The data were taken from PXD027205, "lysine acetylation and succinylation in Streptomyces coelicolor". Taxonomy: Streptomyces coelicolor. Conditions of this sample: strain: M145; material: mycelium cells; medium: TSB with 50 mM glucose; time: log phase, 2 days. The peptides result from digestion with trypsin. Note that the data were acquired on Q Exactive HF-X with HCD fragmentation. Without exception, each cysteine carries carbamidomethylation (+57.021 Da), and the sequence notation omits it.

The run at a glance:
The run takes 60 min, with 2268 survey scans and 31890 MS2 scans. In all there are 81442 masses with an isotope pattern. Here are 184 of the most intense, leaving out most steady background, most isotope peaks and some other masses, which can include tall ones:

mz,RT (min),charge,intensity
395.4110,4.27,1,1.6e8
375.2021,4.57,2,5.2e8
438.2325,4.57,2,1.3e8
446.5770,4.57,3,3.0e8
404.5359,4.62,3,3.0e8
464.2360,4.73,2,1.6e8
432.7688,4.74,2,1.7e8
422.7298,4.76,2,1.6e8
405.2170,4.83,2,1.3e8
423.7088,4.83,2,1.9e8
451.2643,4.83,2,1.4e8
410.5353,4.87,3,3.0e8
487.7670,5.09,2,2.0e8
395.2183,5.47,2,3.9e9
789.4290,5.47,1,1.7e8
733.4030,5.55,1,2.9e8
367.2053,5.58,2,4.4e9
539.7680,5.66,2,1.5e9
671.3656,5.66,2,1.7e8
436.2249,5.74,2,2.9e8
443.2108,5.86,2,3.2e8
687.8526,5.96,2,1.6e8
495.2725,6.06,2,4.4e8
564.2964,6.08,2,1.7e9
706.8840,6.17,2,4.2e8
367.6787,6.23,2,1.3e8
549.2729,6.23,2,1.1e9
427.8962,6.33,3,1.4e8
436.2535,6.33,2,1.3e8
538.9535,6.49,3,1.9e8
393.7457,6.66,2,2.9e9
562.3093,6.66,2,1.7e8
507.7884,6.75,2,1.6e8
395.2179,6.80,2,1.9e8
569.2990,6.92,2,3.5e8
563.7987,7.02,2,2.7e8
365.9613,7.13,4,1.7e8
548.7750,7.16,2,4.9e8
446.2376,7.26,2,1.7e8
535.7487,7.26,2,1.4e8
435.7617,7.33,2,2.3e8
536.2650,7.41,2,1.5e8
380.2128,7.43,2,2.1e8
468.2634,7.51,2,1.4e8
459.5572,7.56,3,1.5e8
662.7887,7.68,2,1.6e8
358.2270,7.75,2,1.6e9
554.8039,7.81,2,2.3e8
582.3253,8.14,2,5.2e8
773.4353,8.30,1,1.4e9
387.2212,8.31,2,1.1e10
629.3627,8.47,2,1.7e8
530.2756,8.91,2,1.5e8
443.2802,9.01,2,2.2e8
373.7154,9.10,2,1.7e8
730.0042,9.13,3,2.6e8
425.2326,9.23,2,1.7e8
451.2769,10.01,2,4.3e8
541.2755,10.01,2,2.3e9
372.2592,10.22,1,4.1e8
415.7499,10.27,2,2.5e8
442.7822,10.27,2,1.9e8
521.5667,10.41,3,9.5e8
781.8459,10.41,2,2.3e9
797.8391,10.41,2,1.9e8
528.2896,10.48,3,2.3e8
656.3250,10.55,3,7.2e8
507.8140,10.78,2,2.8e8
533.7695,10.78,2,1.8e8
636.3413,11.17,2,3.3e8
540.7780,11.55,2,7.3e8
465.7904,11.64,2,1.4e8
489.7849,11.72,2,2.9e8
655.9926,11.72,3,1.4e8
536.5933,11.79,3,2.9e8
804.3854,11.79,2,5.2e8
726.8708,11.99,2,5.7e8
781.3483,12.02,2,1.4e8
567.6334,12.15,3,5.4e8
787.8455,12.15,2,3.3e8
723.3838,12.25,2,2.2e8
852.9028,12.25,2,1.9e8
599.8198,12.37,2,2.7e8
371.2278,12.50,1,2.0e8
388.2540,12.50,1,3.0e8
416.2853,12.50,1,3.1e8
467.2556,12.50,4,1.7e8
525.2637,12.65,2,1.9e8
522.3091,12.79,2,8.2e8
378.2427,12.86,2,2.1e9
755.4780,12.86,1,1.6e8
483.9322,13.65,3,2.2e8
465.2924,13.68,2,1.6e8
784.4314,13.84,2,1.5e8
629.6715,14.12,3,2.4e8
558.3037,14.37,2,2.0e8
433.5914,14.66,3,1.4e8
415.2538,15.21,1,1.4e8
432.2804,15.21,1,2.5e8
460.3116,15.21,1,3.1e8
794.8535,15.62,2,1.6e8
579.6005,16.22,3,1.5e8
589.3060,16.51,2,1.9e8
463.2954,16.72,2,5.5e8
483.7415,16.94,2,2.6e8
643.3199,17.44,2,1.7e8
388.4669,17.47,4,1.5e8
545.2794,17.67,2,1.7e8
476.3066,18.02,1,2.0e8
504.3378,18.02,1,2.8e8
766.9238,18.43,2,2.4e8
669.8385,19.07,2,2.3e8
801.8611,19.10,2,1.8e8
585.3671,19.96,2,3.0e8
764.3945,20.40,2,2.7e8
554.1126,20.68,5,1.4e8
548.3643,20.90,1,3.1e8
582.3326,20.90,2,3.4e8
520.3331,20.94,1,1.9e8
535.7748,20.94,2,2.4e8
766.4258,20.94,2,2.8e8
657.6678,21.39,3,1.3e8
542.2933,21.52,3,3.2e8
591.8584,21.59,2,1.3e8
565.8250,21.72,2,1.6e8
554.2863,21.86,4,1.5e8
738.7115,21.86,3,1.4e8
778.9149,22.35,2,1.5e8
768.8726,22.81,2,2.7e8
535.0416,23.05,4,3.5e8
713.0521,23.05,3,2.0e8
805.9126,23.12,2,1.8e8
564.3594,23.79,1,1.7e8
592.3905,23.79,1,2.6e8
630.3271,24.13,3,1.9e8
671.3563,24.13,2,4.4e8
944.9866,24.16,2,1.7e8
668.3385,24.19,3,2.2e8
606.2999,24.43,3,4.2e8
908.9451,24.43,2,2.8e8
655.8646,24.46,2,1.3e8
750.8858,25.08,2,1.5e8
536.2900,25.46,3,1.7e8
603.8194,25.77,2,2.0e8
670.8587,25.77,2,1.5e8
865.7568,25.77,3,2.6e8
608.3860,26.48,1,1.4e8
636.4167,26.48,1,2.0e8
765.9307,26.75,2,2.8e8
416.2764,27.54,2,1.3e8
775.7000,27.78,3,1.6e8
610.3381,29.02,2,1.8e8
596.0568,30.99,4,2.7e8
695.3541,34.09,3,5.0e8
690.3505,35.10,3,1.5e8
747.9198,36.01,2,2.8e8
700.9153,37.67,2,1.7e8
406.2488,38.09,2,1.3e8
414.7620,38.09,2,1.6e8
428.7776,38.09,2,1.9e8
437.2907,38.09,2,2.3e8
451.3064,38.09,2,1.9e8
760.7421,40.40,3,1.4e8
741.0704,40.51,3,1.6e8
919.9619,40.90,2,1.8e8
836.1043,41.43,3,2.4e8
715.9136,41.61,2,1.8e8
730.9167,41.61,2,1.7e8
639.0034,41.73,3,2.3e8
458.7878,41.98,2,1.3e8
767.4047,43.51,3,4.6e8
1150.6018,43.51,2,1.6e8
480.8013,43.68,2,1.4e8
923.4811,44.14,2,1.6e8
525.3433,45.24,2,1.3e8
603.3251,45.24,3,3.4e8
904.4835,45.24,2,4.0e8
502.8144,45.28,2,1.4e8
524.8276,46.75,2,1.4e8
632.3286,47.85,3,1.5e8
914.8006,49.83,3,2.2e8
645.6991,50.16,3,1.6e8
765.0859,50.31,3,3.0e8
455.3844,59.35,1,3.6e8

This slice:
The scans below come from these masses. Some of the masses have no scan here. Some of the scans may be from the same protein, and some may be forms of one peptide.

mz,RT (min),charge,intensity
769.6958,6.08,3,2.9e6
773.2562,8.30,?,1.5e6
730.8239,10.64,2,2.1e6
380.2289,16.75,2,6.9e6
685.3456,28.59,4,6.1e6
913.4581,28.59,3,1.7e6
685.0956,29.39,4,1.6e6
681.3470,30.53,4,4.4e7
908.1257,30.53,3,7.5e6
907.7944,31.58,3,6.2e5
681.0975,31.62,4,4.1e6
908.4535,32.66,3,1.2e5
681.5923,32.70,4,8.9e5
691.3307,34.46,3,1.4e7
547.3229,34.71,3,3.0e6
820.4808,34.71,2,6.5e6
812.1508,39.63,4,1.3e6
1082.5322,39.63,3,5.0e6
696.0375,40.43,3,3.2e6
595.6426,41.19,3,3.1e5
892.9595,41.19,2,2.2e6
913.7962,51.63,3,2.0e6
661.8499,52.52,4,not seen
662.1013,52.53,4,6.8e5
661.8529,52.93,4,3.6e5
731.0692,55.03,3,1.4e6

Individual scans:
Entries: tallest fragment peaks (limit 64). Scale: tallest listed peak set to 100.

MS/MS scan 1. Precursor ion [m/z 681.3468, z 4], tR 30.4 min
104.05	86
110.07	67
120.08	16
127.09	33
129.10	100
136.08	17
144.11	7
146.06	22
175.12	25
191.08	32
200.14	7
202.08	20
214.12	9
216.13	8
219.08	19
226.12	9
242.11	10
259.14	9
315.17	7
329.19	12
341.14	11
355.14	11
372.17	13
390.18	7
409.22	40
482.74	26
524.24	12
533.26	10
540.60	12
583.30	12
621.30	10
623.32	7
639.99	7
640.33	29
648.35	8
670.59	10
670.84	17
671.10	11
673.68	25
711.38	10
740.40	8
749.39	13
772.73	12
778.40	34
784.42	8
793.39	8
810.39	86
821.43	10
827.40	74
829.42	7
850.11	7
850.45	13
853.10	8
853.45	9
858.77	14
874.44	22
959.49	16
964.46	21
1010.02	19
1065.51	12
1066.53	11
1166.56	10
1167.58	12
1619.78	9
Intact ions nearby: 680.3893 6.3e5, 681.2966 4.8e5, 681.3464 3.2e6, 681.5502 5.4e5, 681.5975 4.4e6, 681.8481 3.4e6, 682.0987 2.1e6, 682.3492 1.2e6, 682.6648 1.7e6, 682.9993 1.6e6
Ranked matches:
  MSK[+43.0058]SNLTGIKPQDLTTHFGVDAYR 90%
From: Methionine--tRNA ligase (metG, Q9F2I9)
Identified fragments: {"104.05": "imm M", "110.07": "imm H", "120.08": "imm F", "136.08": "imm Y", "175.12": "y1", "191.08": "a2", "202.08": "internal-SN", "219.08": "b2", "226.12": "internal-PQ", "259.14": "internal-SK[+43.0058]", "315.17": "internal-SNL", "341.14": "internal-PQD", "372.17": "b3-H2O", "390.18": "b3", "409.22": "y3", "482.74": "y8^2+", "524.24": "y4", "533.26": "y9^2+", "540.60": "y14^3+", "583.30": "y15^3+", "623.32": "y5", "639.99": "y17^3+", "640.33": "y11^2+", "673.68": "y18^3+", "711.38": "y19^3+", "749.39": "y20^3+", "778.40": "y21^3+", "810.39": "y14^2+", "827.40": "y7", "874.44": "y15^2+", "959.49": "y17^2+", "964.46": "y8", "1010.02": "y18^2+", "1065.51": "y9", "1166.56": "y10", "1619.78": "y14"}

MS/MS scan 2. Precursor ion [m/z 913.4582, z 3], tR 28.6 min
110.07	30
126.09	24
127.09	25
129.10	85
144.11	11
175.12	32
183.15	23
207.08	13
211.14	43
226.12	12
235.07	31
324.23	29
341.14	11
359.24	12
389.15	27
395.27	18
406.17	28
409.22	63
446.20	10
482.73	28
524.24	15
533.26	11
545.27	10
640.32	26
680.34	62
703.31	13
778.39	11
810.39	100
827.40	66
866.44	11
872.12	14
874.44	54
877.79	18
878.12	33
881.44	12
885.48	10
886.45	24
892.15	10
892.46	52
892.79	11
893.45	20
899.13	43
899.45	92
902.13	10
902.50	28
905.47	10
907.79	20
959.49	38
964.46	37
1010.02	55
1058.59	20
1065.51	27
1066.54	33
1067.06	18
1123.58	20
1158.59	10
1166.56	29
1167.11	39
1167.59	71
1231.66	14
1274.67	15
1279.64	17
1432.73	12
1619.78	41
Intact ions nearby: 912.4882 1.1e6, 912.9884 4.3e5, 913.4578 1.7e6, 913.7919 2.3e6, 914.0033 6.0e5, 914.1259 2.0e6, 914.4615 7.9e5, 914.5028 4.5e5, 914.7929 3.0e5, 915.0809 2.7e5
Against scan 1, this peptide measures about 15.99 Da heavier. Recurring here: scan 1's y9^2+, y10, y11^2+, y14, y14^2+, y15^2+, y17^2+ and y18^2+. Shifted by that mass: scan 1's b2 to 235.07, b3 to 406.17.
Ranked matches:
  M[+15.9949]SK[+43.0058]SNLTGIKPQDLTTHFGVDAYR 90%
From: Methionine--tRNA ligase (metG, Q9F2I9)
Identified fragments: {"110.07": "imm H", "175.12": "y1", "207.08": "a2", "226.12": "internal-PQ", "235.07": "b2", "341.14": "internal-PQD", "389.15": "b3-NH3", "406.17": "b3", "409.22": "y3", "482.73": "y8^2+", "524.24": "y4", "533.26": "y9^2+", "640.32": "y11^2+", "680.34": "y6", "703.31": "b6-NH3", "778.39": "b14-NH3^2+", "810.39": "y14^2+", "827.40": "y7", "874.44": "y15^2+", "907.79": "parent-NH3^3+", "959.49": "y17^2+", "964.46": "y8", "1010.02": "y18^2+", "1065.51": "y9", "1123.58": "y20^2+", "1158.59": "y21-NH3^2+", "1166.56": "y10", "1279.64": "y11", "1619.78": "y14"}

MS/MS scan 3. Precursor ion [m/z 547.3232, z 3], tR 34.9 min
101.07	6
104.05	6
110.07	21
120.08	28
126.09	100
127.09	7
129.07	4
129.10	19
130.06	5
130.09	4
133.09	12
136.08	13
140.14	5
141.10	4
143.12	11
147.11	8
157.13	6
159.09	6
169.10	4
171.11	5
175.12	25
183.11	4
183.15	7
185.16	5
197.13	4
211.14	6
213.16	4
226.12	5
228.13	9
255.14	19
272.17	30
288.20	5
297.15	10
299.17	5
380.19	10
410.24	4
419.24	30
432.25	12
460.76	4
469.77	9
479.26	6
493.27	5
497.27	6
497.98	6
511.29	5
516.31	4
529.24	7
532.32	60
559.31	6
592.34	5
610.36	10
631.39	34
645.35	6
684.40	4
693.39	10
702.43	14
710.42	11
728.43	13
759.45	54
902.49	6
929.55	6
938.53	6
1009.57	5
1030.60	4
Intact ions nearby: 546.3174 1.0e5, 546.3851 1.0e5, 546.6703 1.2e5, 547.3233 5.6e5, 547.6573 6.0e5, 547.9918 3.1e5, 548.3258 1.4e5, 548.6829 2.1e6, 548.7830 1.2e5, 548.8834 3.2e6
Ranked matches:
  LPAGATVTK[+42.0106]GAVLFPR 99%
From: Methionine--tRNA ligase (metG, Q9F2I9)
Identified fragments: {"101.07": "internal-AG-CO", "120.08": "imm F", "126.09": "imm K(ac)-NH3", "129.07": "internal-AG", "141.10": "internal-PA-CO", "143.12": "imm K(ac)", "169.10": "internal-PA", "171.11": "internal-AV", "175.12": "y1", "183.15": "a2", "185.16": "internal-VL-CO", "211.14": "b2", "213.16": "internal-VL", "226.12": "internal-PAG", "228.13": "internal-K[+42.0106]G", "255.14": "y2-NH3", "272.17": "y2", "297.15": "internal-PAGA", "299.17": "internal-K[+42.0106]GA", "410.24": "b5", "419.24": "y3", "432.25": "b9-H2O^2+", "460.76": "b10-H2O^2+", "469.77": "b10^2+", "493.27": "b6-H2O", "497.27": "internal-PAGATV", "511.29": "b6", "532.32": "y4", "592.34": "b7-H2O", "610.36": "b7", "631.39": "y5", "693.39": "b8-H2O", "702.43": "y6", "759.45": "y7", "929.55": "y8", "938.53": "b10", "1009.57": "b11", "1030.60": "y9"}

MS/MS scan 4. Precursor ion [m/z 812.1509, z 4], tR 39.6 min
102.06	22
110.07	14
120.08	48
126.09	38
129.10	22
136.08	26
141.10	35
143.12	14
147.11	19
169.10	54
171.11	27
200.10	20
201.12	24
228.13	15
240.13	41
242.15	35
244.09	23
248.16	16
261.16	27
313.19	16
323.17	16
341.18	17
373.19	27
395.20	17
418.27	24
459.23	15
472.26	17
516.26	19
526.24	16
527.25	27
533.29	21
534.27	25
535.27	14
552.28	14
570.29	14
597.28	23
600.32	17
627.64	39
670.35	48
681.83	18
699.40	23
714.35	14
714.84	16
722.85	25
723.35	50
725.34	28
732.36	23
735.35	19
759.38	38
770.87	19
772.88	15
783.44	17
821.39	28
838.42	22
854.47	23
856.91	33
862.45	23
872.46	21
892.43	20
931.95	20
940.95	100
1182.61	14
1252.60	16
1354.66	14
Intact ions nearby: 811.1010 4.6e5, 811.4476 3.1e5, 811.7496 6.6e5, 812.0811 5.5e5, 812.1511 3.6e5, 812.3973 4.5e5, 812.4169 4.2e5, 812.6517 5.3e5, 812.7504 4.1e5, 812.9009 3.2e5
Ranked matches:
  VAAMVGK[+42.0106]YFGGELPAATADGDAEQAIHDGLTK 99%
From: Methionine--tRNA ligase (metG, Q9F2I9)
Identified fragments: {"102.06": "imm E", "110.07": "imm H", "120.08": "imm F", "126.09": "imm K(ac)-NH3", "129.10": "y1-H2O", "136.08": "imm Y", "141.10": "internal-PA-CO", "143.12": "a2", "147.11": "y1", "169.10": "internal-PA", "171.11": "b2", "200.10": "internal-QA", "201.12": "y4-NH3^2+", "228.13": "internal-GK[+42.0106]", "240.13": "internal-PAA", "242.15": "b3", "244.09": "internal-GGE", "248.16": "y2", "313.19": "internal-QAI", "341.18": "internal-PAAT", "373.19": "b4", "418.27": "y4", "472.26": "b5", "527.25": "internal-PAATAD", "533.29": "y5", "627.64": "y19^3+", "670.35": "y6", "735.35": "y14^2+", "770.87": "y15^2+", "783.44": "y7", "821.39": "y16^2+", "854.47": "y8", "856.91": "y17^2+", "862.45": "b8", "892.43": "y18^2+", "931.95": "y19-H2O^2+", "940.95": "y19^2+", "1182.61": "y11", "1252.60": "b12", "1354.66": "y13"}

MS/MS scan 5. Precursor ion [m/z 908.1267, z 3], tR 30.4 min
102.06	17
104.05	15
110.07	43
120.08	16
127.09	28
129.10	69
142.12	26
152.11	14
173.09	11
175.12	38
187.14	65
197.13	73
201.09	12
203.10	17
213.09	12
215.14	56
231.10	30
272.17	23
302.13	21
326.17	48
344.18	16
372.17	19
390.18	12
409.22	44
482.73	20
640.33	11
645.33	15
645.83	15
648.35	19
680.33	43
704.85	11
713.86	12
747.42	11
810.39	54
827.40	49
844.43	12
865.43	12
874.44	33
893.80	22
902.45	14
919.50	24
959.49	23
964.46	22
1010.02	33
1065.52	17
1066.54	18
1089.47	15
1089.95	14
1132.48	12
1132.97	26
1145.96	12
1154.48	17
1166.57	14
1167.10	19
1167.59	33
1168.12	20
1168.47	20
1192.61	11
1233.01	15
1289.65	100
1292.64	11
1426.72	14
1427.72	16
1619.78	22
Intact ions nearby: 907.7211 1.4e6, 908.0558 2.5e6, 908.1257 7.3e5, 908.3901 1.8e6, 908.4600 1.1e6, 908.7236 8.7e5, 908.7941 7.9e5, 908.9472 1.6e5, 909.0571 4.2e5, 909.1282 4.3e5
Ranked matches:
  MSK[+42.0106]SNLTGIKPQDLTTHFGVDAYR as its M+1 isotope 95%
From: Methionine--tRNA ligase (metG, Q9F2I9)
Identified fragments: {"104.05": "imm M", "110.07": "imm H", "120.08": "imm F", "175.12": "y1", "409.22": "y3", "482.73": "y8^2+", "640.33": "y11^2+", "680.33": "y6", "810.39": "y14^2+", "827.40": "y7", "865.43": "y15-H2O^2+", "874.44": "y15^2+", "959.49": "y17^2+", "964.46": "y8", "1010.02": "y18^2+", "1065.52": "y9", "1166.57": "y10", "1167.10": "y21^2+", "1192.61": "b22^2+", "1619.78": "y14"}

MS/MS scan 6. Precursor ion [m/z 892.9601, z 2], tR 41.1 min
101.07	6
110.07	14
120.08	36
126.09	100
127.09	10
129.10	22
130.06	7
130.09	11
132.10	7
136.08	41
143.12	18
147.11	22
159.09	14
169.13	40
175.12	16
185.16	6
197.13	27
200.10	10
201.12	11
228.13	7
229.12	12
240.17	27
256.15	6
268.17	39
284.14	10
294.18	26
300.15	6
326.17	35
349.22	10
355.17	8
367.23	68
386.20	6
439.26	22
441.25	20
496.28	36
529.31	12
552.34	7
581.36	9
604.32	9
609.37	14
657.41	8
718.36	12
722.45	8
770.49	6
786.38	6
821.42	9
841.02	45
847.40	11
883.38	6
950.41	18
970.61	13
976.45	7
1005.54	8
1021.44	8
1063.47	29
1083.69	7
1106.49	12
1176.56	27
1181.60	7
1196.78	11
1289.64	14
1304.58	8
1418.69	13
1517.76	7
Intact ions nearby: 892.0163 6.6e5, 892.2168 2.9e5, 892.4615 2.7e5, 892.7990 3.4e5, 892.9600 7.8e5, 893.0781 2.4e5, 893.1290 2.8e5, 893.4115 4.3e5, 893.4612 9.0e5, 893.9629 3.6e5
Ranked matches:
  K[+42.0106]PVEILSEENYFFK 99%
From: Methionine--tRNA ligase (metG, Q9F2I9)
Identified fragments: {"120.08": "imm F", "126.09": "imm K(ac)-NH3", "129.10": "y1-H2O", "130.09": "y1-NH3", "136.08": "imm Y", "143.12": "a1", "147.11": "y1", "169.13": "internal-PV-CO", "197.13": "internal-PV", "201.12": "internal-LS", "229.12": "internal-VE", "240.17": "a2", "268.17": "b2", "294.18": "y2", "326.17": "internal-PVE", "349.22": "b3-H2O", "367.23": "b3", "439.26": "internal-PVEI", "441.25": "y3", "496.28": "b4", "552.34": "internal-PVEIL", "581.36": "a5", "604.32": "y4", "609.37": "b5", "718.36": "y5", "722.45": "b6", "847.40": "y6", "976.45": "y7", "1063.47": "y8", "1176.56": "y9", "1181.60": "b10", "1289.64": "y10", "1418.69": "y11", "1517.76": "y12"}

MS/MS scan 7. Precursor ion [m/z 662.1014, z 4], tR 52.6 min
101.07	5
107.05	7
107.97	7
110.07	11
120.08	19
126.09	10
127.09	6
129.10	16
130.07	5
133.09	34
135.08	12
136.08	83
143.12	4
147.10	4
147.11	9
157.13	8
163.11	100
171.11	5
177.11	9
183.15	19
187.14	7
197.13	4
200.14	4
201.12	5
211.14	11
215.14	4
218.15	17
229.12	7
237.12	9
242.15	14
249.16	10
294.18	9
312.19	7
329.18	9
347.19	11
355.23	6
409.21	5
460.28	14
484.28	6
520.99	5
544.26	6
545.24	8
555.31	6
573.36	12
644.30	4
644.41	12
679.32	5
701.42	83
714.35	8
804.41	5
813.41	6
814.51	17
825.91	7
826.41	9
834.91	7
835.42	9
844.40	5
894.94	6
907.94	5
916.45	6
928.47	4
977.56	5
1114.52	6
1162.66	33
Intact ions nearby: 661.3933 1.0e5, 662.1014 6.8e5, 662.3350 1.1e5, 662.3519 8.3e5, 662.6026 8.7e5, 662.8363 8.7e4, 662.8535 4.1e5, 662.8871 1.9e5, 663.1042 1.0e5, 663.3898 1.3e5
Ranked matches:
  IDGKHYDELK[+43.0058]DPLTYIGALLEAK 45%
  IDGK[+43.0058]HYDELKDPLTYIGALLEAK 35%
  none of these 20%
From: ABC transporter ATP-binding subunit (SCO5395, Q9K4B6), if the peptide is right
Identified fragments for the leading candidate: {"110.07": "imm H", "129.10": "y1-H2O", "136.08": "imm Y", "143.12": "internal-IG-CO", "147.11": "y1", "171.11": "internal-IG", "183.15": "internal-PL-CO", "187.14": "internal-LT-CO", "197.13": "internal-LT-H2O", "200.14": "y2-H2O", "201.12": "a2", "211.14": "internal-PL", "215.14": "internal-LT", "218.15": "y2", "229.12": "b2", "242.15": "internal-IGA", "294.18": "internal-PLT-H2O", "312.19": "internal-PLT", "329.18": "y3-H2O", "347.19": "y3", "355.23": "internal-IGAL", "460.28": "y4", "573.36": "y5", "679.32": "b11^2+", "701.42": "y7", "714.35": "b6", "814.51": "y8", "825.91": "b14-H2O^2+", "826.41": "b14-NH3^2+", "834.91": "b14^2+", "835.42": "b14^2+ iso1", "907.94": "b15-NH3^2+", "916.45": "b15^2+", "977.56": "y9"}

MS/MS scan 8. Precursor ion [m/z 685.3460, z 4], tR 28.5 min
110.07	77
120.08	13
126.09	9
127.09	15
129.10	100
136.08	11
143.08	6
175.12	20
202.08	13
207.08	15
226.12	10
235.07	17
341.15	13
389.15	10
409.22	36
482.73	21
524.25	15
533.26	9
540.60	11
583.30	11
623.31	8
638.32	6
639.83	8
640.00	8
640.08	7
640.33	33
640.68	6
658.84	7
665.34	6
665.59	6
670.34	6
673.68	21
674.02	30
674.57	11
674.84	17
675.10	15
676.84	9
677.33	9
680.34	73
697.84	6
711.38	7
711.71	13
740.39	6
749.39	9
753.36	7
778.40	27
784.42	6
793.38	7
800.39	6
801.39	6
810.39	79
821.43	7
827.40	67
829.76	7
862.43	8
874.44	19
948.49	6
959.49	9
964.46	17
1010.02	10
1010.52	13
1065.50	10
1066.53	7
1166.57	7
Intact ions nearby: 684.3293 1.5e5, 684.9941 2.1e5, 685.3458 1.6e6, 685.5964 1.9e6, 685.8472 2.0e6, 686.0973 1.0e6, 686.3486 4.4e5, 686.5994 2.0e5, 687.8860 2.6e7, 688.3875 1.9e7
Ranked matches:
  M[+15.9949]SK[+42.0106]SNLTGIKPQDLTTHFGVDAYR as its M+1 isotope 98%
From: Methionine--tRNA ligase (metG, Q9F2I9)
Identified fragments: {"110.07": "imm H", "120.08": "imm F", "126.09": "imm K(ac)-NH3", "136.08": "imm Y", "175.12": "y1", "202.08": "internal-SN", "207.08": "a2", "226.12": "internal-PQ", "235.07": "b2", "341.15": "internal-PQD", "409.22": "y3", "482.73": "y8^2+", "524.25": "y4", "533.26": "y9^2+", "540.60": "y14^3+", "583.30": "y15^3+", "623.31": "y5", "640.00": "y17^3+", "640.33": "y11^2+", "673.68": "y18^3+", "674.02": "y18^3+ iso1", "680.34": "y6", "697.84": "y12^2+", "711.38": "y19^3+", "711.71": "y19^3+ iso1", "749.39": "y20^3+", "753.36": "y13-NH3^2+", "778.40": "y21^3+", "801.39": "y14-H2O^2+", "810.39": "y14^2+", "827.40": "y7", "874.44": "y15^2+", "959.49": "y17^2+", "964.46": "y8", "1010.02": "y18^2+", "1010.52": "y18^2+ iso1", "1065.50": "y9", "1166.57": "y10"}

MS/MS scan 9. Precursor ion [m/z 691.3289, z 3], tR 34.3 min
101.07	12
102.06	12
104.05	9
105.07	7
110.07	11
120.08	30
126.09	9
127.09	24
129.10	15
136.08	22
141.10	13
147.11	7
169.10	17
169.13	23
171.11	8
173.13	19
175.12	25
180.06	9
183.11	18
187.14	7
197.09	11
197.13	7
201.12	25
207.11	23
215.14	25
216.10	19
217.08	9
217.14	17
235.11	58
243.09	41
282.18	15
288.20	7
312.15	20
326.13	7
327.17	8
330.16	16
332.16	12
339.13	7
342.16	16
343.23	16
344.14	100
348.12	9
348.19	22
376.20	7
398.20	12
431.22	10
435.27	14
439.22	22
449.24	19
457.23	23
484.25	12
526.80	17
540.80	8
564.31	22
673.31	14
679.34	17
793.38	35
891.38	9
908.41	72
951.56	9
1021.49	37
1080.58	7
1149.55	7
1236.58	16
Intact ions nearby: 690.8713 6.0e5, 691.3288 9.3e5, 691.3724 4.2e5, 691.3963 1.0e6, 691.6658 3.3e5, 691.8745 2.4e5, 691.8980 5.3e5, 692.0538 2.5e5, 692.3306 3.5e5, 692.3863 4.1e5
Ranked matches: no reliable match

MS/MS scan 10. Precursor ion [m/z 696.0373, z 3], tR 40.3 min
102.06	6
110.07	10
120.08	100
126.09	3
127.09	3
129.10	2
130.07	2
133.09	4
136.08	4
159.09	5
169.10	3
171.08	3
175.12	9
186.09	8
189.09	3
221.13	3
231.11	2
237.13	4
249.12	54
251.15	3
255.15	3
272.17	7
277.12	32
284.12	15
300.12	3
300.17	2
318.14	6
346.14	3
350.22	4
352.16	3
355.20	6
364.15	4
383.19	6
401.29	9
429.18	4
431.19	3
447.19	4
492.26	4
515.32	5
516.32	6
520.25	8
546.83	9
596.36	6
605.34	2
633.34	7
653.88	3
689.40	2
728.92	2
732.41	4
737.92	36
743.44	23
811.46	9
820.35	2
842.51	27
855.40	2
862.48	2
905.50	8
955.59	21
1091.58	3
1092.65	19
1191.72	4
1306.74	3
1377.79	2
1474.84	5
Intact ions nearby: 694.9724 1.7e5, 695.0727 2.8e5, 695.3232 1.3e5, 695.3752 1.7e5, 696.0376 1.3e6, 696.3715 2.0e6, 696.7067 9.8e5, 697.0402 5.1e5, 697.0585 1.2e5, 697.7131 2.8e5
Ranked matches:
  FESTFPADVHLVGK[+42.0106]DILR 99%
From: Methionine--tRNA ligase (metG, Q9F2I9)
Identified fragments: {"102.06": "imm E", "110.07": "imm H", "120.08": "imm F", "126.09": "imm K(ac)-NH3", "169.10": "internal-PA", "171.08": "internal-ST-H2O", "175.12": "y1", "189.09": "internal-ST", "237.13": "internal-VH", "249.12": "a2", "251.15": "internal-HL", "277.12": "b2", "284.12": "internal-PAD", "346.14": "b3-H2O", "350.22": "internal-VHL", "352.16": "internal-DVH", "364.15": "b3", "383.19": "internal-PADV", "401.29": "y3", "431.19": "internal-FPAD", "447.19": "b4-H2O", "516.32": "y4", "520.25": "internal-PADVH", "546.83": "y9^2+", "596.36": "y10^2+", "633.34": "internal-PADVHL", "653.88": "y11^2+", "689.40": "y12^2+", "728.92": "y13-H2O^2+", "737.92": "y13^2+", "743.44": "y6", "811.46": "y14^2+", "842.51": "y7", "905.50": "y16^2+", "955.59": "y8", "1092.65": "y9", "1191.72": "y10", "1306.74": "y11", "1377.79": "y12", "1474.84": "y13"}

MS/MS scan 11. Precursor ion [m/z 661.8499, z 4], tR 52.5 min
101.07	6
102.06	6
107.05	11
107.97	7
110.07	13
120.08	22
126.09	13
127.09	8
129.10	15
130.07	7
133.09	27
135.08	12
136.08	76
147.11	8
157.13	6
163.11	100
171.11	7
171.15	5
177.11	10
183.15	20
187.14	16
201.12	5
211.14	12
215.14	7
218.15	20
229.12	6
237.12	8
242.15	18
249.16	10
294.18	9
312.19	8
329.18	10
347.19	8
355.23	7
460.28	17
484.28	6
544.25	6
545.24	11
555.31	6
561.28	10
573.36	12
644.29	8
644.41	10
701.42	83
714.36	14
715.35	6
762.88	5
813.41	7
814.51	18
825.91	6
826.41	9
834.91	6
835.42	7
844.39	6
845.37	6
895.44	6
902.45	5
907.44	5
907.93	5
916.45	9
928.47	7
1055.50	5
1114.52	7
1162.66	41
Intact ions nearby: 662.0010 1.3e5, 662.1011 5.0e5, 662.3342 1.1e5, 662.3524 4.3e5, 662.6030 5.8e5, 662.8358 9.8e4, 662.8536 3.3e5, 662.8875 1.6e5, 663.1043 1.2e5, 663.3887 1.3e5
Ranked matches:
  IDGKHYDELK[+42.0106]DPLTYIGALLEAK 80%
  IDGK[+42.0106]HYDELKDPLTYIGALLEAK 10%
From: ABC transporter ATP-binding subunit (SCO5395, Q9K4B6)
Identified fragments for the leading candidate: {"102.06": "imm E", "110.07": "imm H", "126.09": "imm K(ac)-NH3", "129.10": "y1-H2O", "136.08": "imm Y", "147.11": "y1", "201.12": "a2", "218.15": "y2", "229.12": "b2", "242.15": "internal-IGA", "294.18": "internal-PLT-H2O", "312.19": "internal-PLT", "329.18": "y3-H2O", "347.19": "y3", "355.23": "internal-IGAL", "460.28": "y4", "544.25": "internal-KHYD", "573.36": "y5", "701.42": "y7", "714.36": "b6", "814.51": "y8", "825.91": "b14-NH3^2+", "826.41": "b14-NH3^2+ iso1", "907.44": "b15-NH3^2+"}

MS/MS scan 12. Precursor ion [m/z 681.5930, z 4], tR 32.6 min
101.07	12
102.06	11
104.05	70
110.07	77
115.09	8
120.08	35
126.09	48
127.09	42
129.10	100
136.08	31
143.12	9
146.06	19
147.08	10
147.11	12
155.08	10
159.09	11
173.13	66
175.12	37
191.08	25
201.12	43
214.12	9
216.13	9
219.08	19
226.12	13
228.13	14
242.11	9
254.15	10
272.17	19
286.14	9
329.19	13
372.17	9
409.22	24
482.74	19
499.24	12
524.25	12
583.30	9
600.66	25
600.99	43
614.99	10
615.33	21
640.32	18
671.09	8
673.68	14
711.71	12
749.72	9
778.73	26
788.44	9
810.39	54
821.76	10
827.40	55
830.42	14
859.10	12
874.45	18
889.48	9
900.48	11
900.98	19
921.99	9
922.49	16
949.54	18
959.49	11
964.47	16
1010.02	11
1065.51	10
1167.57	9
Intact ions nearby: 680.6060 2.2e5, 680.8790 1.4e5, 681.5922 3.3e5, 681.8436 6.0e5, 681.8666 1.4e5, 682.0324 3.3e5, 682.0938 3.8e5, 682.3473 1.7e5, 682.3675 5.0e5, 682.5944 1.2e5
Ranked matches:
  MSK[+42.0106]SN[+0.9840]LTGIKPQDLTTHFGVDAYR as its M+1 isotope 90%
From: Methionine--tRNA ligase (metG, Q9F2I9)
Identified fragments: {"101.07": "imm Q", "104.05": "imm M", "110.07": "imm H", "120.08": "imm F", "126.09": "imm K(ac)-NH3", "136.08": "imm Y", "143.12": "imm K(ac)", "175.12": "y1", "191.08": "a2", "219.08": "b2", "226.12": "internal-PQ", "286.14": "internal-VDA", "409.22": "y3", "482.74": "y8^2+", "524.25": "y4", "583.30": "y15^3+", "640.32": "y11^2+", "673.68": "y18^3+", "749.72": "y20^3+", "778.73": "y21^3+", "810.39": "y14^2+", "827.40": "y7", "874.45": "y15^2+", "959.49": "y17^2+", "964.47": "y8", "1010.02": "y18^2+", "1065.51": "y9"}

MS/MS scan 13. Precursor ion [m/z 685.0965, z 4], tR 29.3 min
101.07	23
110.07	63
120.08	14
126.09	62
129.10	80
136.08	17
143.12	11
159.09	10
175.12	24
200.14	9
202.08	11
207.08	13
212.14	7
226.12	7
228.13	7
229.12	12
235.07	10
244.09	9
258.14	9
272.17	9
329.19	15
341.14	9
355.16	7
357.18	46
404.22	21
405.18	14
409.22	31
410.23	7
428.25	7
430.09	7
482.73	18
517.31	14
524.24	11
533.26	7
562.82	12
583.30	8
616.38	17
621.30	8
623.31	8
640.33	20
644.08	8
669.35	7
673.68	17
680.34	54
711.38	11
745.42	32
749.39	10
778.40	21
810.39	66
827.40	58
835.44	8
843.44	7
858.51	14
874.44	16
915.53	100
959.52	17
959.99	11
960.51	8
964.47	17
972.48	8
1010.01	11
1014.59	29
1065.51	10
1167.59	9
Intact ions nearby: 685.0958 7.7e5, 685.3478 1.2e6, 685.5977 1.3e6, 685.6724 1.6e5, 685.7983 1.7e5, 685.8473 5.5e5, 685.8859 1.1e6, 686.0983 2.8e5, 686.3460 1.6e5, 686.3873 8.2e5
Against scan 2, this peptide measures about 1.00 Da lighter. The peaks in common include scan 2's y8, y8^2+, y9, y9^2+, y11^2+, y14^2+, y15^2+ and y18^2+. Moved by the same mass: that scan's b3 to 405.18.
Ranked matches:
  M[+15.9949]SK[+42.0106]SNLTGIKPQDLTTHFGVDAYR 99%
From: Methionine--tRNA ligase (metG, Q9F2I9)
Identified fragments: {"101.07": "imm Q", "110.07": "imm H", "120.08": "imm F", "126.09": "imm K(ac)-NH3", "136.08": "imm Y", "143.12": "imm K(ac)", "175.12": "y1", "200.14": "internal-NL-CO", "202.08": "internal-SN", "207.08": "a2", "226.12": "internal-PQ", "228.13": "internal-NL", "235.07": "b2", "244.09": "internal-QD", "258.14": "internal-SK[+42.0106]", "405.18": "b3", "409.22": "y3", "482.73": "y8^2+", "524.24": "y4", "533.26": "y9^2+", "583.30": "y15^3+", "623.31": "y5", "640.33": "y11^2+", "673.68": "y18^3+", "680.34": "y6", "711.38": "y19^3+", "749.39": "y20^3+", "778.40": "y21^3+", "810.39": "y14^2+", "827.40": "y7", "874.44": "y15^2+", "964.47": "y8", "972.48": "b9-H2O", "1010.01": "y18^2+", "1065.51": "y9"}
Probably co-isolated: LDQVGLEVLGTAR/2 at m/z 685.89, with b2 229.12, b3 357.18, y4 404.22, y5 517.31, y6 616.38, y7 745.42, y8 858.51, y9 915.53, y10 1014.59

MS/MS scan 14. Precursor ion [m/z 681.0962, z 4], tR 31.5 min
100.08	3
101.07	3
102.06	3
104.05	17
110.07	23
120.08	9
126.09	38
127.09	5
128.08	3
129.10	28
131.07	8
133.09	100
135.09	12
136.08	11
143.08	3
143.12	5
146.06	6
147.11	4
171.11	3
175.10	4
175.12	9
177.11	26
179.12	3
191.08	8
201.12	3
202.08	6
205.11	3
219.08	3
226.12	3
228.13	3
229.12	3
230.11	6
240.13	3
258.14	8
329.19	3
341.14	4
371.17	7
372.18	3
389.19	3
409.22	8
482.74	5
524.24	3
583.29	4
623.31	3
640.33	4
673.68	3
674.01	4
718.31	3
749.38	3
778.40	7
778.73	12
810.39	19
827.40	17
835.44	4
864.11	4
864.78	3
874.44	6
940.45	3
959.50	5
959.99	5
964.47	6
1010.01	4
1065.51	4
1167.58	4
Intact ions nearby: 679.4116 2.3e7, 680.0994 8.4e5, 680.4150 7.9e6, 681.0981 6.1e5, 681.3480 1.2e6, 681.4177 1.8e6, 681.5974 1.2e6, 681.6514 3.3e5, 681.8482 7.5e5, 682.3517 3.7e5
Relative to scan 13, this peptide measures about 16.00 Da lighter. Shared peaks include that scan's y9, y11^2+, y14^2+, y15^2+, y15^3+, y18^2+, y18^3+ and y20^3+. Moved by the same mass: that scan's b2 to 219.08, b3 to 389.19.
Ranked matches:
  MSK[+42.0106]SNLTGIKPQDLTTHFGVDAYR 99%
From: Methionine--tRNA ligase (metG, Q9F2I9)
Identified fragments: {"101.07": "imm Q", "104.05": "imm M", "110.07": "imm H", "120.08": "imm F", "126.09": "imm K(ac)-NH3", "136.08": "imm Y", "143.12": "imm K(ac)", "175.12": "y1", "191.08": "a2", "219.08": "b2", "341.14": "internal-PQD", "371.17": "b3-H2O", "389.19": "b3", "409.22": "y3", "482.74": "y8^2+", "524.24": "y4", "583.29": "y15^3+", "623.31": "y5", "640.33": "y11^2+", "673.68": "y18^3+", "674.01": "y18^3+ iso1", "749.38": "y20^3+", "778.40": "b14^2+", "810.39": "y14^2+", "827.40": "y7", "864.11": "y23^3+", "874.44": "y15^2+", "959.50": "y17^2+", "964.47": "y8", "1010.01": "y18^2+", "1065.51": "y9"}

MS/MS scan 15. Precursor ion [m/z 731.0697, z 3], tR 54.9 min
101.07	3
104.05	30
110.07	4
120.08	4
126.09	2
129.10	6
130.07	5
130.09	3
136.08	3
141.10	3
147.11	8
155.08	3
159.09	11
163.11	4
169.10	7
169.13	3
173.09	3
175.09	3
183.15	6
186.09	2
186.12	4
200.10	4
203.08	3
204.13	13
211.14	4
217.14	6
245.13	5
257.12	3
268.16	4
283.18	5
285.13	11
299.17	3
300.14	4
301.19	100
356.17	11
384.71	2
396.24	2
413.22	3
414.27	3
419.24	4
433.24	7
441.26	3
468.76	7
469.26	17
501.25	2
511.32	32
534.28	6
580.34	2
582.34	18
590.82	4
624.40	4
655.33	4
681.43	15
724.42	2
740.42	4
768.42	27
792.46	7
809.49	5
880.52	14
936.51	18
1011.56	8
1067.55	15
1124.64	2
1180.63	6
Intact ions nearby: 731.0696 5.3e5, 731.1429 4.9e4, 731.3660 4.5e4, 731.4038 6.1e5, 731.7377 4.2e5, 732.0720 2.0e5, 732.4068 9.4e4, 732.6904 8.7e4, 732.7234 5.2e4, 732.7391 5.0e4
Ranked matches:
  FHAIIWPAMLMAQGLPLPGK 99%
From: Methionine--tRNA ligase (metG, Q9F2I9)
Identified fragments: {"101.07": "imm Q", "104.05": "imm M", "110.07": "imm H", "120.08": "imm F", "129.10": "y1-H2O", "130.09": "y1-NH3", "141.10": "internal-PA-CO", "147.11": "y1", "155.08": "internal-PG", "159.09": "imm W", "169.10": "internal-PA", "175.09": "internal-AM-CO", "183.15": "internal-LP-CO", "186.09": "internal-QG", "186.12": "y2-H2O", "200.10": "internal-AQ", "203.08": "internal-AM", "204.13": "y2", "211.14": "internal-LP", "217.14": "internal-ML-CO", "245.13": "internal-ML", "268.16": "internal-GLP", "283.18": "y3-H2O", "285.13": "b2", "299.17": "internal-QGL", "300.14": "internal-PAM", "301.19": "y3", "356.17": "b3", "384.71": "b6^2+", "413.22": "internal-PAML", "414.27": "y4", "433.24": "b7^2+", "441.26": "a4", "468.76": "b8^2+", "469.26": "b4", "511.32": "y5", "534.28": "b9^2+", "582.34": "b5", "590.82": "b10^2+", "624.40": "y6", "681.43": "y7", "740.42": "a6", "768.42": "b6", "792.46": "y8-NH3", "809.49": "y8", "880.52": "y9", "936.51": "b8", "1011.56": "y10", "1067.55": "b9", "1124.64": "y11", "1180.63": "b10"}

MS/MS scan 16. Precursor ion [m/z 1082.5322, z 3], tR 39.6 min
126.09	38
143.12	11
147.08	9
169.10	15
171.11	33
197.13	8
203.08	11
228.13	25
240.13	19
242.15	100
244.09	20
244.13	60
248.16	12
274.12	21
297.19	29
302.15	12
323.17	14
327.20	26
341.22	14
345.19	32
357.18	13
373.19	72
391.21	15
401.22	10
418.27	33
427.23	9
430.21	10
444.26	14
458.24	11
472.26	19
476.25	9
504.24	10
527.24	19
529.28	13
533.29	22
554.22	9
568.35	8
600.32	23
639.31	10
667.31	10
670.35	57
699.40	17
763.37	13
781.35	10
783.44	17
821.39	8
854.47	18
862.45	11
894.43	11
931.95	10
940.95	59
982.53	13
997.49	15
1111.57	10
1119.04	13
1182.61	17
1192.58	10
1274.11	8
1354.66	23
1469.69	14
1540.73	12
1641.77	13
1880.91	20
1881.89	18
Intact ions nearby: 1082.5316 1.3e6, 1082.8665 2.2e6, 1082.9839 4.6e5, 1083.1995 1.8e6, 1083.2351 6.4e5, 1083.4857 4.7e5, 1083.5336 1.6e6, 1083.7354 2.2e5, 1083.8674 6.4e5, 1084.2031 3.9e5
The same neutral mass as scan 4, at another charge and at about the same time. Shared peaks include scan 4's y5, y6, y7, y8, y11, y13, y16^2+ and y19^2+.
Ranked matches:
  VAAMVGK[+42.0106]YFGGELPAATADGDAEQAIHDGLTK 99%
From: Methionine--tRNA ligase (metG, Q9F2I9)
Identified fragments: {"126.09": "imm K(ac)-NH3", "143.12": "a2", "169.10": "internal-PA", "171.11": "b2", "203.08": "internal-AM", "228.13": "internal-GK[+42.0106]", "240.13": "internal-PAA", "242.15": "b3", "244.09": "internal-GGE", "244.13": "internal-AAT", "248.16": "y2", "274.12": "internal-AAM", "302.15": "internal-AMV", "327.20": "internal-VGK[+42.0106]", "345.19": "a4", "357.18": "internal-GGEL", "373.19": "b4", "418.27": "y4", "444.26": "a5", "458.24": "internal-MVGK[+42.0106]", "472.26": "b5", "527.24": "internal-PAATAD", "529.28": "b6", "533.29": "y5", "670.35": "y6", "783.44": "y7", "821.39": "y16^2+", "854.47": "y8", "862.45": "b8", "931.95": "y19-H2O^2+", "940.95": "y19^2+", "982.53": "y9", "997.49": "y20^2+", "1111.57": "y10", "1119.04": "y23^2+", "1182.61": "y11", "1192.58": "y24^2+", "1274.11": "y25^2+", "1354.66": "y13", "1469.69": "y14", "1540.73": "y15", "1641.77": "y16", "1880.91": "y19"}

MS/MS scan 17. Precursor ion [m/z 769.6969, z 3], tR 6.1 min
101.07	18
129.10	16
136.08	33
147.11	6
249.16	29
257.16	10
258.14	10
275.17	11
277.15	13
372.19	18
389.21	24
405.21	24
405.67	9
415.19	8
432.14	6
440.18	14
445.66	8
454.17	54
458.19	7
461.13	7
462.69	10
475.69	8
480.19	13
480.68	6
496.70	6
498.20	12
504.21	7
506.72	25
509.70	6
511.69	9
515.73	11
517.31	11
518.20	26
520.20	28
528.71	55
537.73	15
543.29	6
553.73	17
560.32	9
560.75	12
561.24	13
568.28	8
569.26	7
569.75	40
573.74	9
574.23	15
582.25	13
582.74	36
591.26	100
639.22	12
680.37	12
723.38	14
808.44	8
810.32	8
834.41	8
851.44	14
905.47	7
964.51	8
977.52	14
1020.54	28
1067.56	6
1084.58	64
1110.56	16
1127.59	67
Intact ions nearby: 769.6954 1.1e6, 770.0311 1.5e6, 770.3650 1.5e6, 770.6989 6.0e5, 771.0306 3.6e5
Ranked matches: not identified

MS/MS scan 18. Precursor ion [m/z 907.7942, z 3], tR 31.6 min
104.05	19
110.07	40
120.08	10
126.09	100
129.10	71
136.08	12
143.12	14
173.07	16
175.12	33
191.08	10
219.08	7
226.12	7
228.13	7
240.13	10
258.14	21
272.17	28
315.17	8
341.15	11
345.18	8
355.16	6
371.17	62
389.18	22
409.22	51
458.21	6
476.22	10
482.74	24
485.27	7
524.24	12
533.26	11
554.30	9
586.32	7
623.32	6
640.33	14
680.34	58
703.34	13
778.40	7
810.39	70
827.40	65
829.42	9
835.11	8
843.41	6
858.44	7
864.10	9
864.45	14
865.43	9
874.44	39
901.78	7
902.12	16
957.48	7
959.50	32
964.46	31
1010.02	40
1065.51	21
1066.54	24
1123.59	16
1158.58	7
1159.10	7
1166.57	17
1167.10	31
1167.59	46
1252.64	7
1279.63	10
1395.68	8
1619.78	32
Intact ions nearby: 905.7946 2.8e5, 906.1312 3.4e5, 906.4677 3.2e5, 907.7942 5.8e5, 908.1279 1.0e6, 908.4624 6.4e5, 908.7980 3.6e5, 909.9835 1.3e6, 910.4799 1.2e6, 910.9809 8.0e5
The same neutral mass as scan 14, in a different charge state and at about the same time. Shared peaks include that scan's y8, y8^2+, y9, y11^2+, y14^2+, y15^2+, y17^2+ and y18^2+.
Ranked matches:
  MSK[+42.0106]SNLTGIKPQDLTTHFGVDAYR 99%
From: Methionine--tRNA ligase (metG, Q9F2I9)
Identified fragments: {"104.05": "imm M", "110.07": "imm H", "120.08": "imm F", "126.09": "imm K(ac)-NH3", "136.08": "imm Y", "143.12": "imm K(ac)", "175.12": "y1", "191.08": "a2", "219.08": "b2", "226.12": "internal-PQ", "228.13": "internal-NL", "240.13": "internal-SK[+42.0106]-H2O", "258.14": "internal-SK[+42.0106]", "315.17": "internal-SNL", "341.15": "internal-PQD", "345.18": "internal-SK[+42.0106]S", "371.17": "b3-H2O", "389.18": "b3", "409.22": "y3", "458.21": "b4-H2O", "476.22": "b4", "482.74": "y8^2+", "485.27": "internal-K[+42.0106]SNL", "524.24": "y4", "533.26": "y9^2+", "623.32": "y5", "640.33": "y11^2+", "680.34": "y6", "703.34": "b6", "778.40": "b14^2+", "810.39": "y14^2+", "827.40": "y7", "835.11": "y22^3+", "843.41": "b8-H2O", "865.43": "y15-H2O^2+", "874.44": "y15^2+", "901.78": "parent-H2O^3+", "902.12": "parent-NH3^3+", "957.48": "b9-NH3", "959.50": "y17^2+", "964.46": "y8", "1010.02": "y18^2+", "1065.51": "y9", "1123.59": "y20^2+", "1158.58": "y21-NH3^2+", "1166.57": "y10", "1167.10": "y21^2+", "1279.63": "y11", "1619.78": "y14"}

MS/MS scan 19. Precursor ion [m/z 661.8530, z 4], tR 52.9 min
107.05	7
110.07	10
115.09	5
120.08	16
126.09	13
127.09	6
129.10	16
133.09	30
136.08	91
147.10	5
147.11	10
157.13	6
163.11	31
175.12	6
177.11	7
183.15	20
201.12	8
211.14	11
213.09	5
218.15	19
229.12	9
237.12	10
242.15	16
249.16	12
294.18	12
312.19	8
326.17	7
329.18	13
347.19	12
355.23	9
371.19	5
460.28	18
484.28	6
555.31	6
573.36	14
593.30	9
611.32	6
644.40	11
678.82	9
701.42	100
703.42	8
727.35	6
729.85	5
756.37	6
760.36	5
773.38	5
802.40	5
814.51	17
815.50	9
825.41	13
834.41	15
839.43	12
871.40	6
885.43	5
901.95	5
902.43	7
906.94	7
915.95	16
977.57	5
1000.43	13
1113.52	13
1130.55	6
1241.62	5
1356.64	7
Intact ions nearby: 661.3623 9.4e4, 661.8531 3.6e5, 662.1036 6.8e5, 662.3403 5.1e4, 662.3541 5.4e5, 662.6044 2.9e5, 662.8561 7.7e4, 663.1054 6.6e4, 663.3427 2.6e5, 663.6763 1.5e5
Ranked matches:
  IDGK[+42.0106]HYDELKDPLTYIGALLEAK 99%
From: ABC transporter ATP-binding subunit (SCO5395, Q9K4B6)
Identified fragments: {"110.07": "imm H", "126.09": "imm K(ac)-NH3", "129.10": "y1-H2O", "136.08": "imm Y", "147.11": "y1", "183.15": "internal-PL-CO", "201.12": "a2", "211.14": "internal-PL", "213.09": "internal-DP", "218.15": "y2", "229.12": "b2", "242.15": "internal-IGA", "294.18": "internal-PLT-H2O", "312.19": "internal-PLT", "326.17": "internal-DPL", "329.18": "y3-H2O", "347.19": "y3", "355.23": "internal-IGAL", "460.28": "y4", "573.36": "y5", "593.30": "b5", "644.40": "y6", "678.82": "b11^2+", "701.42": "y7", "727.35": "b12^2+", "756.37": "b6", "814.51": "y8", "825.41": "b14-H2O^2+", "834.41": "b14^2+", "871.40": "b7", "906.94": "b15-H2O^2+", "915.95": "b15^2+", "977.57": "y9", "1000.43": "b8", "1113.52": "b9", "1241.62": "b10", "1356.64": "b11"}

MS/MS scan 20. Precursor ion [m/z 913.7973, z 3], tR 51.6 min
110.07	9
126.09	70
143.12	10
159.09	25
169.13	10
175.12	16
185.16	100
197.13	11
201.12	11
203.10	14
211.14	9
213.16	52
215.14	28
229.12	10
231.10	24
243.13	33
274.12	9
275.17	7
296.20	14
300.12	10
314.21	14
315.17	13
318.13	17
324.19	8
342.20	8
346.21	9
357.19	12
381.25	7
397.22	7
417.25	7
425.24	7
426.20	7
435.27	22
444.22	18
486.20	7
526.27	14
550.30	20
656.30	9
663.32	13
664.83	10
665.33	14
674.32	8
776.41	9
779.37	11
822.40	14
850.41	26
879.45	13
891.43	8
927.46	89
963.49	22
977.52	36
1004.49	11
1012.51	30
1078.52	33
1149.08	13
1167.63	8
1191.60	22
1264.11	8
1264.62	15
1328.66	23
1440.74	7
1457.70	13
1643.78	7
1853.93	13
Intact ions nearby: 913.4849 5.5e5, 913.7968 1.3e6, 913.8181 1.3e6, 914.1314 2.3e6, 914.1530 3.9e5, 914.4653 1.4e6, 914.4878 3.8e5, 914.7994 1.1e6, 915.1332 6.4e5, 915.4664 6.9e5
Ranked matches:
  LVTESWK[+42.0106]PLWEHLDIANDDFIR 99%
From: Methionine--tRNA ligase (metG, Q9F2I9)
Identified fragments: {"110.07": "imm H", "126.09": "imm K(ac)-NH3", "143.12": "imm K(ac)", "159.09": "imm W", "175.12": "y1", "185.16": "a2", "201.12": "internal-VT", "203.10": "internal-TE-CO", "211.14": "internal-PL", "213.16": "b2", "229.12": "internal-LD", "231.10": "internal-TE", "274.12": "internal-SW", "296.20": "b3-H2O", "300.12": "internal-TES-H2O", "314.21": "b3", "318.13": "internal-TES", "342.20": "internal-LDI", "357.19": "internal-WK[+42.0106]", "381.25": "internal-K[+42.0106]PL", "397.22": "internal-PLW", "425.24": "b4-H2O", "435.27": "y3", "526.27": "internal-PLWE", "550.30": "y4", "663.32": "internal-PLWEH", "664.83": "y11^2+", "665.33": "y11^2+ iso1", "776.41": "internal-PLWEHL", "779.37": "y6", "822.40": "y13^2+", "850.41": "y7", "927.46": "y15^2+", "963.49": "y8", "1012.51": "y16^2+", "1078.52": "y9", "1149.08": "y18^2+", "1191.60": "y10", "1264.11": "y20^2+", "1264.62": "y20^2+ iso1", "1328.66": "y11", "1457.70": "y12", "1643.78": "y13", "1853.93": "y15"}

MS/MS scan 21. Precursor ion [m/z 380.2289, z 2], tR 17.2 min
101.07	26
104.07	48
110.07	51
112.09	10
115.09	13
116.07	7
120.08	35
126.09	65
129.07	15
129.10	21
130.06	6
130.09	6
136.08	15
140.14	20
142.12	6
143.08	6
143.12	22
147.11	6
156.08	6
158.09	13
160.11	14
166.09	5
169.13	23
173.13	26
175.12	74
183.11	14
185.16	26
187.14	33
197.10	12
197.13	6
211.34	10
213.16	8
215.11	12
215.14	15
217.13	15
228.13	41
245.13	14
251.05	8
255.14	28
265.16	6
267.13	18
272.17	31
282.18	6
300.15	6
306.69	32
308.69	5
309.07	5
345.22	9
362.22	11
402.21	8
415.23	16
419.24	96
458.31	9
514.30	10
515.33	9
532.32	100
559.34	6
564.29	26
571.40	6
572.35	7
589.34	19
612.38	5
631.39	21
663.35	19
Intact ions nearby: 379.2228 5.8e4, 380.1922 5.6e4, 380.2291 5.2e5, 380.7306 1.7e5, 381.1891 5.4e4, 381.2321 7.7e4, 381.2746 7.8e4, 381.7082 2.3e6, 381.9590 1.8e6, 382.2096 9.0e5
Compared with scan 3, the neutral mass is about 880.50 Da lighter. The peaks in common include scan 3's y1, y2, y3, y4 and y5. Moved by the same mass: that scan's b11 to 129.07 (b2 here).
Ranked matches:
  GAVLFPR 98%
From: Methionine--tRNA ligase (metG, Q9F2I9)
Identified fragments: {"101.07": "a2", "112.09": "imm R-NH3", "120.08": "imm F", "129.07": "b2", "158.09": "y1-NH3", "175.12": "y1", "228.13": "b3", "255.14": "y2-NH3", "272.17": "y2", "402.21": "y3-NH3", "419.24": "y3", "532.32": "y4", "631.39": "y5"}

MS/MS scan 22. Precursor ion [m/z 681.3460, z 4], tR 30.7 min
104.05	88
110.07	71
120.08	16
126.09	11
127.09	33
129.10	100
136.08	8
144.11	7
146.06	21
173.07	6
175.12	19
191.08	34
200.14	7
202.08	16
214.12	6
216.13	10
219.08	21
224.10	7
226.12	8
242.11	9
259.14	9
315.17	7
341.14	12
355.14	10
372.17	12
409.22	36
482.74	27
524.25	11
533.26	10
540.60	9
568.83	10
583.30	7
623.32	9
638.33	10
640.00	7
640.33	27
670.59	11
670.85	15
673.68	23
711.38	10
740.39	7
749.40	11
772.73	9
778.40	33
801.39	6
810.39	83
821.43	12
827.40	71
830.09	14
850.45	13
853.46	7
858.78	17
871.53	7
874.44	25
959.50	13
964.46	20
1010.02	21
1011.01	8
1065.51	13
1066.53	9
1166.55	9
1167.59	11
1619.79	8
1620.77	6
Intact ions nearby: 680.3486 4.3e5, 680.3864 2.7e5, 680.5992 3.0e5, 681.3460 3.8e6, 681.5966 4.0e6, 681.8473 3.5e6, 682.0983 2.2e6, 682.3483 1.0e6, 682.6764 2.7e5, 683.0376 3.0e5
The same precursor as scan 1 and at about the same time. Shared peaks include scan 1's y15^3+, y17^2+, y17^3+, y18^2+, y18^3+, y19^3+, y20^3+ and y21^3+.
Ranked matches:
  MSK[+43.0058]SNLTGIKPQDLTTHFGVDAYR 90%
From: Methionine--tRNA ligase (metG, Q9F2I9)
Identified fragments: {"104.05": "imm M", "110.07": "imm H", "120.08": "imm F", "136.08": "imm Y", "175.12": "y1", "191.08": "a2", "202.08": "internal-SN", "219.08": "b2", "226.12": "internal-PQ", "259.14": "internal-SK[+43.0058]", "315.17": "internal-SNL", "341.14": "internal-PQD", "372.17": "b3-H2O", "409.22": "y3", "482.74": "y8^2+", "524.25": "y4", "533.26": "y9^2+", "540.60": "y14^3+", "583.30": "y15^3+", "623.32": "y5", "640.00": "y17^3+", "640.33": "y11^2+", "673.68": "y18^3+", "711.38": "y19^3+", "749.40": "y20^3+", "778.40": "y21^3+", "801.39": "y14-H2O^2+", "810.39": "y14^2+", "827.40": "y7", "874.44": "y15^2+", "959.50": "y17^2+", "964.46": "y8", "1010.02": "y18^2+", "1065.51": "y9", "1166.55": "y10", "1619.79": "y14"}

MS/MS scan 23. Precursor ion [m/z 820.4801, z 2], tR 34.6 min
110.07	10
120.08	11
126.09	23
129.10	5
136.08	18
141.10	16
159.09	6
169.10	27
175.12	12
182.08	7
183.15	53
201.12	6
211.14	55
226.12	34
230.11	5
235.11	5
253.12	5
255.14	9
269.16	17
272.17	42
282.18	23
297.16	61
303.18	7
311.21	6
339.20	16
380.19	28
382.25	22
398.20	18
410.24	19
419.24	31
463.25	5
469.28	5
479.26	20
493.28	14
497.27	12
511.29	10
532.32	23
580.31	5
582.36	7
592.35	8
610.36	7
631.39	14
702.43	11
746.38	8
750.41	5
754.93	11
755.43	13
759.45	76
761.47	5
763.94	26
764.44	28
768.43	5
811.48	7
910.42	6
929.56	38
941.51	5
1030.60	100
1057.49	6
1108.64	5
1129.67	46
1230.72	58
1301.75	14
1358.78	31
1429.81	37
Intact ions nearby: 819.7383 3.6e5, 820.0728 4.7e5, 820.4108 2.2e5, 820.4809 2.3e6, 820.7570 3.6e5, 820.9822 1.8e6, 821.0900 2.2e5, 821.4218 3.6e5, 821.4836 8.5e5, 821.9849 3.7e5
The same neutral mass as scan 3, in a different charge state and at about the same time. Recurring here: that scan's y2, y3, y4, y5, y6, y7, y8 and y9.
Ranked matches:
  LPAGATVTK[+42.0106]GAVLFPR 99%
From: Methionine--tRNA ligase (metG, Q9F2I9)
Identified fragments: {"120.08": "imm F", "126.09": "imm K(ac)-NH3", "141.10": "internal-PA-CO", "169.10": "internal-PA", "175.12": "y1", "183.15": "a2", "201.12": "internal-TV", "211.14": "b2", "226.12": "internal-PAG", "230.11": "internal-GAT", "255.14": "y2-NH3", "272.17": "y2", "282.18": "b3", "297.16": "internal-PAGA", "311.21": "a4", "339.20": "b4", "382.25": "a5", "398.20": "internal-PAGAT", "410.24": "b5", "419.24": "y3", "493.28": "b6-H2O", "497.27": "internal-PAGATV", "511.29": "b6", "532.32": "y4", "582.36": "a7", "592.35": "b7-H2O", "610.36": "b7", "631.39": "y5", "702.43": "y6", "754.93": "y15-H2O^2+", "755.43": "y15-H2O^2+ iso1", "759.45": "y7", "763.94": "y15^2+", "764.44": "y15^2+ iso1", "811.48": "parent-H2O^2+", "929.56": "y8", "1030.60": "y9", "1108.64": "b12", "1129.67": "y10", "1230.72": "y11", "1301.75": "y12", "1358.78": "y13", "1429.81": "y14"}

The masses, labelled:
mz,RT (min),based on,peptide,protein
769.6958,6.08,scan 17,no label,-
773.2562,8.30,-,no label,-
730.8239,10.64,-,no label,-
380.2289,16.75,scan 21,GAVLFPR,metG
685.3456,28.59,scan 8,M[+15.9949]SK[+42.0106]SNLTGIKPQDLTTHFGVDAYR as its M+1 isotope,metG
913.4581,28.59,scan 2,M[+15.9949]SK[+43.0058]SNLTGIKPQDLTTHFGVDAYR,metG
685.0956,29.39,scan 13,M[+15.9949]SK[+42.0106]SNLTGIKPQDLTTHFGVDAYR,metG
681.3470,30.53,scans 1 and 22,MSK[+43.0058]SNLTGIKPQDLTTHFGVDAYR,metG
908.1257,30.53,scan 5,MSK[+42.0106]SNLTGIKPQDLTTHFGVDAYR as its M+1 isotope,metG
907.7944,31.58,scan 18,MSK[+42.0106]SNLTGIKPQDLTTHFGVDAYR,metG
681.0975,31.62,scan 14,MSK[+42.0106]SNLTGIKPQDLTTHFGVDAYR,metG
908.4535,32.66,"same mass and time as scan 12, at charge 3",MSK[+42.0106]SN[+0.9840]LTGIKPQDLTTHFGVDAYR as its M+1 isotope,metG
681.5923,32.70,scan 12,MSK[+42.0106]SN[+0.9840]LTGIKPQDLTTHFGVDAYR as its M+1 isotope,metG
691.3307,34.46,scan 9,no label,-
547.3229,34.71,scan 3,LPAGATVTK[+42.0106]GAVLFPR,metG
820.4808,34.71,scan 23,LPAGATVTK[+42.0106]GAVLFPR,metG
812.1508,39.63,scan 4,VAAMVGK[+42.0106]YFGGELPAATADGDAEQAIHDGLTK,metG
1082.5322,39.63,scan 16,VAAMVGK[+42.0106]YFGGELPAATADGDAEQAIHDGLTK,metG
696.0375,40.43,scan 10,FESTFPADVHLVGK[+42.0106]DILR,metG
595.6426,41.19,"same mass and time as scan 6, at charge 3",K[+42.0106]PVEILSEENYFFK,metG
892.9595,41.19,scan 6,K[+42.0106]PVEILSEENYFFK,metG
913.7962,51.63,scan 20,LVTESWK[+42.0106]PLWEHLDIANDDFIR,metG
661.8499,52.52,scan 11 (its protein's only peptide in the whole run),IDGKHYDELK[+42.0106]DPLTYIGALLEAK (site uncertain),ABC transporter ATP-binding subunit (Q9K4B6) (rests on one peptide)
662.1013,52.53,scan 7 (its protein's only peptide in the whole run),IDGKHYDELK[+43.0058]DPLTYIGALLEAK (only a guess),"ABC transporter ATP-binding subunit (Q9K4B6), if the peptide is right (rests on one peptide)"
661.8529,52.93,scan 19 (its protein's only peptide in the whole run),IDGK[+42.0106]HYDELKDPLTYIGALLEAK,ABC transporter ATP-binding subunit (Q9K4B6) (rests on one peptide)
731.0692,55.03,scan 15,FHAIIWPAMLMAQGLPLPGK,metG

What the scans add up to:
- Scans 1, 2, 3, 4, 5, 6, 8, 10, 12, 13, 14, 15, 16, 18, 20, 21, 22 and 23: 8 peptides of Methionine--tRNA ligase (metG, Q9F2I9). These scans cover residues 83-104, 167-180, 263-300, 314-337, 376-407 and 516-531 of its 538 residues.